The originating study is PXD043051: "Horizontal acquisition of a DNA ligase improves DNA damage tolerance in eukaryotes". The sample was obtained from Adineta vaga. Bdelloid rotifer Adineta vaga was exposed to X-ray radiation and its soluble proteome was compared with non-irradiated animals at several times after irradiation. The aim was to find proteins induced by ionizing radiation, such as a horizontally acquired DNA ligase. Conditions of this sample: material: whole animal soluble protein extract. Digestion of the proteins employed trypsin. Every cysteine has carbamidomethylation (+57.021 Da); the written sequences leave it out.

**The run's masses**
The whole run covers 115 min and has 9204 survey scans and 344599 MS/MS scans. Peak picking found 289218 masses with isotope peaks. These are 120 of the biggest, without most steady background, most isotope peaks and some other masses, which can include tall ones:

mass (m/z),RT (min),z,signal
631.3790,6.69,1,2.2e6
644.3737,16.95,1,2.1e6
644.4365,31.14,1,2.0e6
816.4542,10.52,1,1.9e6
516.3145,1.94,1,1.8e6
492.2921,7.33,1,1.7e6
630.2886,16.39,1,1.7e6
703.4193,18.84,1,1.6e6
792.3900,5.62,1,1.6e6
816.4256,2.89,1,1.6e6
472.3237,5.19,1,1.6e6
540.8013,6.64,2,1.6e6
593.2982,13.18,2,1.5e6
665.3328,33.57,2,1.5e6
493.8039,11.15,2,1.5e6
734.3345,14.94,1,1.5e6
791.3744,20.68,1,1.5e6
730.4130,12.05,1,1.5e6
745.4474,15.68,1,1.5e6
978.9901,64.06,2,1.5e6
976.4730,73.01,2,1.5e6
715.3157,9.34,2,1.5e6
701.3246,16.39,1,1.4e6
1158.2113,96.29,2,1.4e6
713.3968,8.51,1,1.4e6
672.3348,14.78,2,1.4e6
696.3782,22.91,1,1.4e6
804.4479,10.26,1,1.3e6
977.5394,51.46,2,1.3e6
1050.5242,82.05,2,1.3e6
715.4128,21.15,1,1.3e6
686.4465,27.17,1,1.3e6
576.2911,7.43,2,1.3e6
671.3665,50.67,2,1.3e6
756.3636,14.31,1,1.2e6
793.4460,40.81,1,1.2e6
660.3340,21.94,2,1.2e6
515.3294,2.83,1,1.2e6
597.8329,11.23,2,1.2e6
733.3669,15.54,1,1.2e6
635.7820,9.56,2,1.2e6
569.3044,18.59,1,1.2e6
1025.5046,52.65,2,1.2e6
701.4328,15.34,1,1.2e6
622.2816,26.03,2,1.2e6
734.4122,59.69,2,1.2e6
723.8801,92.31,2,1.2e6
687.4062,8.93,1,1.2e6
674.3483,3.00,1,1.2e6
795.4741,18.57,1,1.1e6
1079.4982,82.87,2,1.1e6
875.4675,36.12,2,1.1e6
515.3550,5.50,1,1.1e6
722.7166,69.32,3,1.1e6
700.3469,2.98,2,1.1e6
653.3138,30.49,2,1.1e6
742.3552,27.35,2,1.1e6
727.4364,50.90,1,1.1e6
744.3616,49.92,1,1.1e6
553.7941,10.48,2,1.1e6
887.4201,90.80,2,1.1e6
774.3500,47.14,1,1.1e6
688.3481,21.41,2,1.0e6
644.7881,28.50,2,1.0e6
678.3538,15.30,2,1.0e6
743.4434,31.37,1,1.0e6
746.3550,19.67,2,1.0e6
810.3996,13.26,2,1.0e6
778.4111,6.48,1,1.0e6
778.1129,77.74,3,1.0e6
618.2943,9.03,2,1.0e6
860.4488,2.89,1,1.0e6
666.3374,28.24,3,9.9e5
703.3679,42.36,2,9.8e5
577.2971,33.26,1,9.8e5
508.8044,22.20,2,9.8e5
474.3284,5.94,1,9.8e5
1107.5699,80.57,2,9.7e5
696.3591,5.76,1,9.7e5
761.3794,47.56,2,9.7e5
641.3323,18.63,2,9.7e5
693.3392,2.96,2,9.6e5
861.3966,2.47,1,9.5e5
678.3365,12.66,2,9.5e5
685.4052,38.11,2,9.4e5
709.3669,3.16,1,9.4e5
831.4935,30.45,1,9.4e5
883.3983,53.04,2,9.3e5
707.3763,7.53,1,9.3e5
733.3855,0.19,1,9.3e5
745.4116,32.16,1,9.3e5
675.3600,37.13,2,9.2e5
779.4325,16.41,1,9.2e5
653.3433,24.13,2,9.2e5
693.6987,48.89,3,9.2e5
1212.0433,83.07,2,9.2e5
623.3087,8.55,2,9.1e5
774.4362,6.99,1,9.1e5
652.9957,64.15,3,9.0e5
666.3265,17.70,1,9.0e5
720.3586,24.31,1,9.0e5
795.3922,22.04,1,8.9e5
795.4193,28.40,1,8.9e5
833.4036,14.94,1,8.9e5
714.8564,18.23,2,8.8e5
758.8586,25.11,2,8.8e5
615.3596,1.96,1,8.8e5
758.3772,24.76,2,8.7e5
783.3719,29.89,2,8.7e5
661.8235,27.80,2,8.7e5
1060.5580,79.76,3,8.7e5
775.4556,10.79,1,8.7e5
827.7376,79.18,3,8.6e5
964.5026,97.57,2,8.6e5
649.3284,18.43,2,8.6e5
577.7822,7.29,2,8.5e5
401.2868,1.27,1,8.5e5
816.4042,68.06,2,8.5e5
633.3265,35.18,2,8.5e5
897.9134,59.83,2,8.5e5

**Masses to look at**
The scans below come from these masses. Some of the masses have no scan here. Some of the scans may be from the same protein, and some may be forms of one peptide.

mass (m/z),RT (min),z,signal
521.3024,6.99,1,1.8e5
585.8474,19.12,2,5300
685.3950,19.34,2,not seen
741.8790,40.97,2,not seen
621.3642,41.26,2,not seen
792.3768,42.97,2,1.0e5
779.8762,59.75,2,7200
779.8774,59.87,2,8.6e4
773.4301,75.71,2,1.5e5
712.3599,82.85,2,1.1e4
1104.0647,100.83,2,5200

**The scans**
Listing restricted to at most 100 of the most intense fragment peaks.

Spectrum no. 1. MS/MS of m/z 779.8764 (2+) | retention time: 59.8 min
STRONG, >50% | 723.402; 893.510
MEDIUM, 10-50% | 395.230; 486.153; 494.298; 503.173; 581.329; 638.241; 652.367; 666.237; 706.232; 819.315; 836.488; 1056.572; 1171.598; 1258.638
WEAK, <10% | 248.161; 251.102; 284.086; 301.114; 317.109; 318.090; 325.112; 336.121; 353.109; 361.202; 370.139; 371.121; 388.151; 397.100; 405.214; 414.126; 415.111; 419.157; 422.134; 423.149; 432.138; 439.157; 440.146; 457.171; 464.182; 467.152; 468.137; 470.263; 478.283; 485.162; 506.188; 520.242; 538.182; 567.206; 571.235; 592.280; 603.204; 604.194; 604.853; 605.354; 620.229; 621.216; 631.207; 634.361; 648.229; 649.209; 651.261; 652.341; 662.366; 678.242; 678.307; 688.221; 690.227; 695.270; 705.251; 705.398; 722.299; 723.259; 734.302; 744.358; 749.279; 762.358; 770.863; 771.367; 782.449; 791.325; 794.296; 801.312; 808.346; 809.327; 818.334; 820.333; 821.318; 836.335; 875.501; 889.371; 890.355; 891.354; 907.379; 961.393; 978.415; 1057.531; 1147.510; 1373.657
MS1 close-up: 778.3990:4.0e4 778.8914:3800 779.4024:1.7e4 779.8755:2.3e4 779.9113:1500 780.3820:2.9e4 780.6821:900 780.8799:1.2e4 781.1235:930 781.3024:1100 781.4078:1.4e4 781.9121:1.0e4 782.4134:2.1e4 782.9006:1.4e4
What each peak is:
m/z 248.161: y2
m/z 395.230: y3
m/z 494.298: y4
m/z 581.329: y5
m/z 652.367: y6
m/z 723.402: y7
m/z 836.488: y8
m/z 893.510: y9
m/z 1056.572: y10
m/z 1171.598: y11
m/z 1258.638: y12
m/z 1373.657: y13
m/z 744.358: y14^2
m/z 301.114: b3
m/z 388.151: b4
m/z 503.173: b5
m/z 666.237: b6
m/z 723.259: b7
m/z 836.335: b8
m/z 907.379: b9
m/z 978.415: b10
m/z 634.361: y6-H2O
m/z 705.398: y7-H2O
m/z 875.501: y9-H2O
m/z 284.086: b3-NH3
m/z 370.139: b4-H2O
m/z 371.121: b4-NH3
m/z 485.162: b5-H2O
m/z 648.229: b6-H2O
m/z 649.209: b6-NH3
m/z 705.251: b7-H2O
m/z 706.232: b7-NH3
m/z 818.334: b8-H2O
m/z 819.315: b8-NH3
m/z 889.371: b9-H2O
m/z 890.355: b9-NH3
m/z 961.393: b10-NH3
m/z 638.241: a6
m/z 808.346: a8
m/z 770.863: p-H2O^2
m/z 771.367: p-NH3^2
m/z 317.109: internal NDS
m/z 336.121: internal DYG
m/z 405.214: internal YGLA
m/z 423.149: internal SDYG
m/z 432.138: internal NDSD
m/z 891.354: b9-NH3 13C
Candidate: ANDSDYGLAASVFTK 75%

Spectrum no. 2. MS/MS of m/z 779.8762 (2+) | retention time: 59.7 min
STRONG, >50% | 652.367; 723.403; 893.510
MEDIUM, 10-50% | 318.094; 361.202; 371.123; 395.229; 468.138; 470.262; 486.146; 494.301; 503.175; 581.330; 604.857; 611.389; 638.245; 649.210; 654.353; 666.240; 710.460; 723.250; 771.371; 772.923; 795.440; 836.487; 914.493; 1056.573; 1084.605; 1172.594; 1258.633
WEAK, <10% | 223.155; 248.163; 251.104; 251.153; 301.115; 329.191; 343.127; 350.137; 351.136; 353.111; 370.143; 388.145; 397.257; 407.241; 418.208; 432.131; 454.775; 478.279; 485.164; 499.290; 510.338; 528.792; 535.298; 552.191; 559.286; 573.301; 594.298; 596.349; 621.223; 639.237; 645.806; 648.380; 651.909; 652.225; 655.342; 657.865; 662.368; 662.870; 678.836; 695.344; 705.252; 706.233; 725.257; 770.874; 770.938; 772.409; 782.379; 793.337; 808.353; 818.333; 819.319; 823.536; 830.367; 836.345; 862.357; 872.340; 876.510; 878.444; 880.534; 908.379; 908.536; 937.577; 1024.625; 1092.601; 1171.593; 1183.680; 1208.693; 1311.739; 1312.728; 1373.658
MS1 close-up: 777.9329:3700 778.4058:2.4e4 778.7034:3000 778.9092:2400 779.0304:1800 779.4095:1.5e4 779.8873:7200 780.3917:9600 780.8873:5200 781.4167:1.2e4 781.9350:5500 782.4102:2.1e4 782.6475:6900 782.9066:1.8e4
What each peak is:
m/z 248.163: y2
m/z 395.229: y3
m/z 494.301: y4
m/z 581.330: y5
m/z 652.367: y6
m/z 723.403: y7
m/z 836.487: y8
m/z 893.510: y9
m/z 1056.573: y10
m/z 528.792: y10^2
m/z 1171.593: y11
m/z 1258.633: y12
m/z 1373.658: y13
m/z 301.115: b3
m/z 388.145: b4
m/z 503.175: b5
m/z 666.240: b6
m/z 723.250: b7
m/z 836.345: b8
m/z 370.143: b4-H2O
m/z 371.123: b4-NH3
m/z 485.164: b5-H2O
m/z 486.146: b5-NH3
m/z 649.210: b6-NH3
m/z 705.252: b7-H2O
m/z 706.233: b7-NH3
m/z 818.333: b8-H2O
m/z 819.319: b8-NH3
m/z 638.245: a6
m/z 808.353: a8
m/z 770.874: p-H2O^2
m/z 771.371: p-NH3^2
m/z 318.094: internal DSD
Candidate: ANDSDYGLAASVFTK 75%

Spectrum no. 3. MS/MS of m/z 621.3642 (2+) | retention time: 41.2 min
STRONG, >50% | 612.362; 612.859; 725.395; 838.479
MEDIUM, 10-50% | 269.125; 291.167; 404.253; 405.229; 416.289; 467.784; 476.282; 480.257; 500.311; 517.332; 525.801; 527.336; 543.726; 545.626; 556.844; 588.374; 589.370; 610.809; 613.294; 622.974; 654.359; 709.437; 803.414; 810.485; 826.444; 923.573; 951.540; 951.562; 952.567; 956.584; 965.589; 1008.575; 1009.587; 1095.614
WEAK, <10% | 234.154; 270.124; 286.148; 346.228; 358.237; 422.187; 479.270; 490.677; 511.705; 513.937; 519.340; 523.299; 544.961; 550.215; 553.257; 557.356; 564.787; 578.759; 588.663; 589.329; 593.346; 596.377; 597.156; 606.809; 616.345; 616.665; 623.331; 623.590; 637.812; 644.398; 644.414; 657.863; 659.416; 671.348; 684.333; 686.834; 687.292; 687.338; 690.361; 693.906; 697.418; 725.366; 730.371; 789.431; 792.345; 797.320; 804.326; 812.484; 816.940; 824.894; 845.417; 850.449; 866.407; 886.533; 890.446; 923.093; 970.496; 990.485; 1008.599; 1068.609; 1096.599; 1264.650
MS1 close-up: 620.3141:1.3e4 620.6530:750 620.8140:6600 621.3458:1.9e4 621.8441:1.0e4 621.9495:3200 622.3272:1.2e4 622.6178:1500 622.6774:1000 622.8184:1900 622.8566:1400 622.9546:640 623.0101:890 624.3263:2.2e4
What each peak is:
m/z 291.167: y3
m/z 404.253: y4
m/z 517.332: y5
m/z 588.374: y6
m/z 659.416: y7
m/z 956.584: y10
m/z 556.844: y11^2
m/z 286.148: b2
m/z 654.359: b6
m/z 725.395: b7
m/z 838.479: b8
m/z 951.562: b9
m/z 476.282: b9^2
m/z 1008.575: b10
m/z 1095.614: b11
m/z 500.311: y5-NH3
m/z 269.125: b2-NH3
m/z 810.485: a8
m/z 923.573: a9
m/z 612.362: p-H2O^2
m/z 612.859: p-NH3^2
m/z 1009.587: b10 13C
Candidate: ERPSIAAIIGSK 99%

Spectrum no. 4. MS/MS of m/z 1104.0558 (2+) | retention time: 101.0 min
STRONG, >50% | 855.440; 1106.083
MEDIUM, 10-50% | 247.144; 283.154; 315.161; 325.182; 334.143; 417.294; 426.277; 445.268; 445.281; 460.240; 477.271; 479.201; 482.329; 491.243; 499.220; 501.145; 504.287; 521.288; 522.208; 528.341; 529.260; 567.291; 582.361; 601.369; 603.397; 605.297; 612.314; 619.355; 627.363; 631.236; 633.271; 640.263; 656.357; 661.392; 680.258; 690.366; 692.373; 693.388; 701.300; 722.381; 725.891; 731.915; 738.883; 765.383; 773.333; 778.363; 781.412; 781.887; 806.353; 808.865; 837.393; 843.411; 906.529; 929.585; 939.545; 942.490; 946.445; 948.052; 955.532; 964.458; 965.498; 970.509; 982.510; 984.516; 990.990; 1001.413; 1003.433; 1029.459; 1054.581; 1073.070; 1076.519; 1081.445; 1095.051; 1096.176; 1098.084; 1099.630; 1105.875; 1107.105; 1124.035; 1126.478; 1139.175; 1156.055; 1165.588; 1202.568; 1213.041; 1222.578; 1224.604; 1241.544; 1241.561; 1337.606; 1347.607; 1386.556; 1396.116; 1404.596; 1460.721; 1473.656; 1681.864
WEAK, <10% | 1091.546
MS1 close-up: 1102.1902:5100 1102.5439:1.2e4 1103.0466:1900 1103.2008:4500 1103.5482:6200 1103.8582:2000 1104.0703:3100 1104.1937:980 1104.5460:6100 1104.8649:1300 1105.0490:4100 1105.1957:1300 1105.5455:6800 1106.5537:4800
What each peak is:
m/z 692.373: y6
m/z 855.440: y7
m/z 247.144: b2
m/z 445.281: b4
m/z 1126.478: b10
m/z 1095.051: p-H2O^2
Candidate: FVVVCGDGEYIIYTAMTLR 90%

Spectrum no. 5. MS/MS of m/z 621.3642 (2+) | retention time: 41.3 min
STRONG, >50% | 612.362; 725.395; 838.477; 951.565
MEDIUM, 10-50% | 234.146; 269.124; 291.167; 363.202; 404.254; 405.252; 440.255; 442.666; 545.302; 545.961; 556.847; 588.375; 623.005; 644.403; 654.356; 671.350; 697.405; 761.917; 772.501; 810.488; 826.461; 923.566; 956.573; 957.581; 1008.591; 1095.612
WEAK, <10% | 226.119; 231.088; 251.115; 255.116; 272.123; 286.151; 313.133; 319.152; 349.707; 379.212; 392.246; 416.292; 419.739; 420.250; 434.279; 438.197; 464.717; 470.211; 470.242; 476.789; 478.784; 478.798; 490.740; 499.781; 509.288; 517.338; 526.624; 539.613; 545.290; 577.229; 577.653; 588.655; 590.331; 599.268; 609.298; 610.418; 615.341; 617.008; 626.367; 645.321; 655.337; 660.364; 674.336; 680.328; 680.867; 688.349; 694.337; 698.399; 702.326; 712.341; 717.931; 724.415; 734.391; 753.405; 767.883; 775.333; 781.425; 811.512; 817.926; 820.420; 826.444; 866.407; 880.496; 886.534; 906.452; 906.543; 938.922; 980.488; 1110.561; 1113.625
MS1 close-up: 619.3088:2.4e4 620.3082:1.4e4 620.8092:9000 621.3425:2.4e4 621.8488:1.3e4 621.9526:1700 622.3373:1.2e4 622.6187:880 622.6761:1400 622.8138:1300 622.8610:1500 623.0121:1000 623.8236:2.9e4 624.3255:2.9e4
Same precursor as scan 3 and at about the same time. Shared peaks include that scan's b10, b11, y3, y4, y5, y6, y10 and y11^2.
What each peak is:
m/z 234.146: y2
m/z 291.167: y3
m/z 404.254: y4
m/z 517.338: y5
m/z 588.375: y6
m/z 772.501: y8
m/z 956.573: y10
m/z 478.798: y10^2
m/z 556.847: y11^2
m/z 286.151: b2
m/z 470.242: b4
m/z 654.356: b6
m/z 725.395: b7
m/z 363.202: b7^2
m/z 838.477: b8
m/z 419.739: b8^2
m/z 951.565: b9
m/z 1008.591: b10
m/z 1095.612: b11
m/z 269.124: b2-NH3
m/z 626.367: a6
m/z 697.405: a7
m/z 810.488: a8
m/z 923.566: a9
m/z 612.362: p-H2O^2
m/z 440.255: internal PSIAA
Candidate: ERPSIAAIIGSK 99%

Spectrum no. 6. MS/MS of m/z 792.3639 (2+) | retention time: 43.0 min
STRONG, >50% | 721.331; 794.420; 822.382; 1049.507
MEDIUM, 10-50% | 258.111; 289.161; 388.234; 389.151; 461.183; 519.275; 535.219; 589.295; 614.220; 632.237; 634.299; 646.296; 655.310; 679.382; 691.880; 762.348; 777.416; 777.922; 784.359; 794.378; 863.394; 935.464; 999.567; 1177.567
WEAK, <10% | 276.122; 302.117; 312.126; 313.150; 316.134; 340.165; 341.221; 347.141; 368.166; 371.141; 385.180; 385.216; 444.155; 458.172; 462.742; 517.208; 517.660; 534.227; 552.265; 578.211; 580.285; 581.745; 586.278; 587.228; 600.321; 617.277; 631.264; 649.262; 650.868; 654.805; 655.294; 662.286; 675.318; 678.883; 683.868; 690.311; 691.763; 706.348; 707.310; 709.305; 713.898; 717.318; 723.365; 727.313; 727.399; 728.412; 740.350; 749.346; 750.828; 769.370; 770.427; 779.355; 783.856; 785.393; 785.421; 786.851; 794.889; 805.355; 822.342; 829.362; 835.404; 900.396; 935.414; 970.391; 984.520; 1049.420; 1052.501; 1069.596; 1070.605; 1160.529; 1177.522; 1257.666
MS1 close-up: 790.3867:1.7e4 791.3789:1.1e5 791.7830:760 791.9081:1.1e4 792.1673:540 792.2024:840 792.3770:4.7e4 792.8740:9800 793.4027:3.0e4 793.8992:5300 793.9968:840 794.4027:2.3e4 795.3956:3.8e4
What each peak is:
m/z 289.161: y2
m/z 388.234: y3
m/z 519.275: y4
m/z 634.299: y5
m/z 822.382: y7
m/z 935.464: y8
m/z 1049.507: y9
m/z 1177.567: y10
m/z 589.295: y10^2
m/z 654.805: y11^2
m/z 276.122: b3
m/z 535.219: b5
m/z 649.262: b6
m/z 762.348: b7
m/z 617.277: y5-NH3
m/z 805.355: y7-NH3
m/z 1160.529: y10-NH3
m/z 580.285: y10-H2O^2
m/z 646.296: y11-NH3^2
m/z 258.111: b3-H2O
m/z 389.151: b4-H2O
m/z 517.208: b5-H2O
m/z 632.237: b6-NH3
m/z 783.856: p-NH3^2
m/z 347.141: internal SMQ
m/z 461.183: internal SMQN
m/z 655.310: y11^2 13C
m/z 784.359: p-NH3^2 13C
Candidate: STSMQNLSTDMVNR 95% / STSMQNLTSDMVNR 5%
These differ by one swap of neighbours.

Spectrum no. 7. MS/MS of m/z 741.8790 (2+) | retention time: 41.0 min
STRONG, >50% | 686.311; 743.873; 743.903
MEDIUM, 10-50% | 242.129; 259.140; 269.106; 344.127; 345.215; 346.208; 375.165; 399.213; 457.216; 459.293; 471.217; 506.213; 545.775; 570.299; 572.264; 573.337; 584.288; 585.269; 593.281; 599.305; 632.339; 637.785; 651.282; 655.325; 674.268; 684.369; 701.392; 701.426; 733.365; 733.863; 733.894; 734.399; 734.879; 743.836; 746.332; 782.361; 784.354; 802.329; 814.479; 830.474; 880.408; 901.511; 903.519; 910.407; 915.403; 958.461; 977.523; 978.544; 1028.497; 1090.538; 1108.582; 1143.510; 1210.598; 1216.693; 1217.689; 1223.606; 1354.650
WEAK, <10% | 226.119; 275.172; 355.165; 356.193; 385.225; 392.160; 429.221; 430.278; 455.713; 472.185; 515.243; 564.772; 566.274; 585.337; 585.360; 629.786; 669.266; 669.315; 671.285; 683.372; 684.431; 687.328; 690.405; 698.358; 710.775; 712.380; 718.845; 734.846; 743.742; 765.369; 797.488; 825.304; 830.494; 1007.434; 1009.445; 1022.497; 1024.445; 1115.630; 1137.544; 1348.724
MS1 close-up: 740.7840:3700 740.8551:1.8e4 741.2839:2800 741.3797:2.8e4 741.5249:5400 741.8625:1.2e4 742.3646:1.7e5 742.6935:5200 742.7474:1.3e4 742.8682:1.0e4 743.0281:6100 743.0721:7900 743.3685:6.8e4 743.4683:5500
What each peak is:
m/z 275.172: y2
m/z 346.208: y3
m/z 459.293: y4
m/z 573.337: y5
m/z 701.392: y6
m/z 814.479: y7
m/z 977.523: y8
m/z 1108.582: y9
m/z 1223.606: y10
m/z 1354.650: y11
m/z 375.165: b3
m/z 506.213: b4
m/z 669.266: b5
m/z 782.361: b6
m/z 910.407: b7
m/z 455.713: b7^2
m/z 1024.445: b8
m/z 1137.544: b9
m/z 684.369: y6-NH3
m/z 669.315: y11-NH3^2
m/z 242.129: b2-H2O
m/z 1007.434: b8-NH3
m/z 733.365: p-NH3^2
m/z 356.193: internal IQN
m/z 733.863: p-NH3^2 13C
Candidate: KMDMYIQNLAQK 99%

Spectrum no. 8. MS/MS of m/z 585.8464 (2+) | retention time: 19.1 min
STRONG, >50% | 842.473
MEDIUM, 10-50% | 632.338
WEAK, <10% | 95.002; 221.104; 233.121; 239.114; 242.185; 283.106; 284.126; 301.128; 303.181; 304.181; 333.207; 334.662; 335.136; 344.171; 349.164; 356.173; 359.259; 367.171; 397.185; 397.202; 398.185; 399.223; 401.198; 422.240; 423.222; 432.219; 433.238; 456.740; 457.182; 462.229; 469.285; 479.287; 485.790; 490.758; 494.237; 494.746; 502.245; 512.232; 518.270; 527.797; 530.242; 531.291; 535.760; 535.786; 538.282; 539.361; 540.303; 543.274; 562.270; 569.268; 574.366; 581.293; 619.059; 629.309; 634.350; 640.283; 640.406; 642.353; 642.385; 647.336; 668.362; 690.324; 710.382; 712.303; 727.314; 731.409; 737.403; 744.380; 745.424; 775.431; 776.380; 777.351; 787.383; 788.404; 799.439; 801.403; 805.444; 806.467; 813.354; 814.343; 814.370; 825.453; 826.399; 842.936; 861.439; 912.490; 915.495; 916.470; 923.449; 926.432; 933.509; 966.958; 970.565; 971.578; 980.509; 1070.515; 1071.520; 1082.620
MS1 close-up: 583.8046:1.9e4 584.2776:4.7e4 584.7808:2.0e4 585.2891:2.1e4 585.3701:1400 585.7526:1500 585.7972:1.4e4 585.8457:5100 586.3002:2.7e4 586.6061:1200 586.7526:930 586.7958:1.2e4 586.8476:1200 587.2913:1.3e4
What each peak is:
m/z 303.181: y2
m/z 432.219: y3
m/z 531.291: y4
m/z 632.338: y5
m/z 745.424: y6
m/z 842.473: y7
m/z 970.565: y8
m/z 485.790: y8^2
m/z 539.361: b5
m/z 640.406: b6
m/z 825.453: y7-NH3
m/z 540.303: internal PLTVE
m/z 668.362: internal PLTVEQ
Candidate: SLKPLTVEQR 99%

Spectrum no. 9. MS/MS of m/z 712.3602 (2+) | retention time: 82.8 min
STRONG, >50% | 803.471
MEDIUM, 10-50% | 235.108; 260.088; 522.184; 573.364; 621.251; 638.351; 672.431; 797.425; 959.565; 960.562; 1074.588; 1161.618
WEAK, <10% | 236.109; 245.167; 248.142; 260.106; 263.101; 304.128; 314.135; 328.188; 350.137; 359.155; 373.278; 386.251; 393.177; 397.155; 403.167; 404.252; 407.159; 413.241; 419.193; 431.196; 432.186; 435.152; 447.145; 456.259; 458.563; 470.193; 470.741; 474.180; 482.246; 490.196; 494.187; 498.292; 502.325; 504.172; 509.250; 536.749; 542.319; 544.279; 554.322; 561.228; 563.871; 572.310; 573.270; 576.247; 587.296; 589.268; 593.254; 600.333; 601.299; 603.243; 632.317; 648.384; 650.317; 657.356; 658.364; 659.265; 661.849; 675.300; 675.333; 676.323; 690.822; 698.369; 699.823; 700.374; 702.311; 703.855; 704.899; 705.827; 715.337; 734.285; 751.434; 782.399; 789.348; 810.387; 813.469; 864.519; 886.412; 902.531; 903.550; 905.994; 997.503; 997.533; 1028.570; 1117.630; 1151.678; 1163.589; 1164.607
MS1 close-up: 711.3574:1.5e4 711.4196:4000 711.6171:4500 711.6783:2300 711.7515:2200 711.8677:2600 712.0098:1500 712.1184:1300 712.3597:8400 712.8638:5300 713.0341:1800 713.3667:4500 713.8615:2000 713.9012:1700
What each peak is:
m/z 502.325: y4
m/z 573.364: y5
m/z 672.431: y6
m/z 803.471: y7
m/z 902.531: y8
m/z 959.565: y9
m/z 1074.588: y10
m/z 1161.618: y11
m/z 263.101: b2
m/z 350.137: b3
m/z 522.184: b5
m/z 621.251: b6
m/z 572.310: y11-H2O^2
m/z 447.145: b4-H2O
m/z 504.172: b5-H2O
m/z 603.243: b6-H2O
m/z 734.285: b7-H2O
m/z 235.108: a2
m/z 494.187: a5
m/z 593.254: a6
m/z 703.855: p-NH3^2
m/z 260.088: internal SDG
m/z 328.188: internal AE[Methyl]L
m/z 359.155: internal SDGV
m/z 403.167: internal DGVM
m/z 407.159: internal FSDG
m/z 960.562: y9 13C
Candidate: DFSDGVMVAE[Methyl]LVK 50% / DFSDGVMVAELVK[Methyl] 20%
The peaks do not settle the modification site.

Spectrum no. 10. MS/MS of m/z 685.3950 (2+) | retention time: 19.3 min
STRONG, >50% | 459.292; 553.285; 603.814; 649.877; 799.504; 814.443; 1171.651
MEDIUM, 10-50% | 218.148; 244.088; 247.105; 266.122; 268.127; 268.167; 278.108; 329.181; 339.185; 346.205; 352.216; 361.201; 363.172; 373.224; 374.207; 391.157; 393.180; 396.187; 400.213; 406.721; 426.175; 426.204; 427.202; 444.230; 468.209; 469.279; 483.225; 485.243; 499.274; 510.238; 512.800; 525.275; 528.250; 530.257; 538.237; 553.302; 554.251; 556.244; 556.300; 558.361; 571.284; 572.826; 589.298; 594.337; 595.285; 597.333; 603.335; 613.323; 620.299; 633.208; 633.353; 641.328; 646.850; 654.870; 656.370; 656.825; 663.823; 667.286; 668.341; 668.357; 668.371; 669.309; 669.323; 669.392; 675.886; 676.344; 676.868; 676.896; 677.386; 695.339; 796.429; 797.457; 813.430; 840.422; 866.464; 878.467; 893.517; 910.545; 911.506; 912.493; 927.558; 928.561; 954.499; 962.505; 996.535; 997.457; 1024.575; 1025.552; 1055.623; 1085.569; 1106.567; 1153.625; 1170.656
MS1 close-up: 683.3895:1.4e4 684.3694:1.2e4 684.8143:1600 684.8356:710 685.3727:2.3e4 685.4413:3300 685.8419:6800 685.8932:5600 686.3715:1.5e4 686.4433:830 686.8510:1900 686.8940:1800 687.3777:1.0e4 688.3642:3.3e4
What each peak is:
m/z 218.148: y2
m/z 346.205: y3
m/z 459.292: y4
m/z 558.361: y5
m/z 799.504: y7
m/z 927.558: y8
m/z 1055.623: y9
m/z 1170.656: y10
m/z 649.877: y11^2
m/z 571.284: b5
m/z 406.721: b7^2
m/z 911.506: b8
m/z 1024.575: b9
m/z 512.800: b9^2
m/z 329.181: y3-NH3
m/z 669.392: y6-NH3
m/z 910.545: y8-NH3
m/z 1153.625: y10-NH3
m/z 426.204: b4-NH3
m/z 554.251: b5-NH3
m/z 603.335: b11-H2O^2
m/z 676.868: p-NH3^2
m/z 469.279: internal QIQV
Candidate: AKDQQIQVLQAK 99%

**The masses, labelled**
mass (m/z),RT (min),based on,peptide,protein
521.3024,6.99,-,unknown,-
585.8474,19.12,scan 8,SLKPLTVEQR,Uncharacterized protein (A0A814QC03)
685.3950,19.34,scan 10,AKDQQIQVLQAK,Calponin-homology (CH) domain-containing protein (A0A818G2Q3)
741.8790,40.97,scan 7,KMDMYIQNLAQK,Uncharacterized protein (A0A814QC03)
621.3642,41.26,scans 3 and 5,ERPSIAAIIGSK,Uncharacterized protein (A0A814QC03)
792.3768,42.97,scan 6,STSMQNLSTDMVNR,Calponin-homology (CH) domain-containing protein (A0A818G2Q3)
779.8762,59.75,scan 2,ANDSDYGLAASVFTK (uncertain),-
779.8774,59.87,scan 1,ANDSDYGLAASVFTK (uncertain),-
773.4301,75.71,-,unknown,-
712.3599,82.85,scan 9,DFSDGVMVAE[Methyl]LVK (uncertain),"Calponin-homology (CH) domain-containing protein (A0A818G2Q3), if the peptide is right"
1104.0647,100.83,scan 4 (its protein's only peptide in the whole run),FVVVCGDGEYIIYTAMTLR,Beta'-coat protein (A0A814I493) (rests on one peptide)

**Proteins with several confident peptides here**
- Scans 3, 5, 7 and 8: 3 peptides of Uncharacterized protein (EDS130_LOCUS20844, A0A814QC03, Adineta ricciae). These scans cover residues 430-439, 643-654 and 697-708 of its 976 residues.
- Scans 6 and 10: 2 peptides of Calponin-homology (CH) domain-containing protein (BJG266_LOCUS873, A0A818G2Q3, Adineta steineri). These scans cover residues 171-184 and 196-207 of its 254 residues. Scan 9 may belong here too.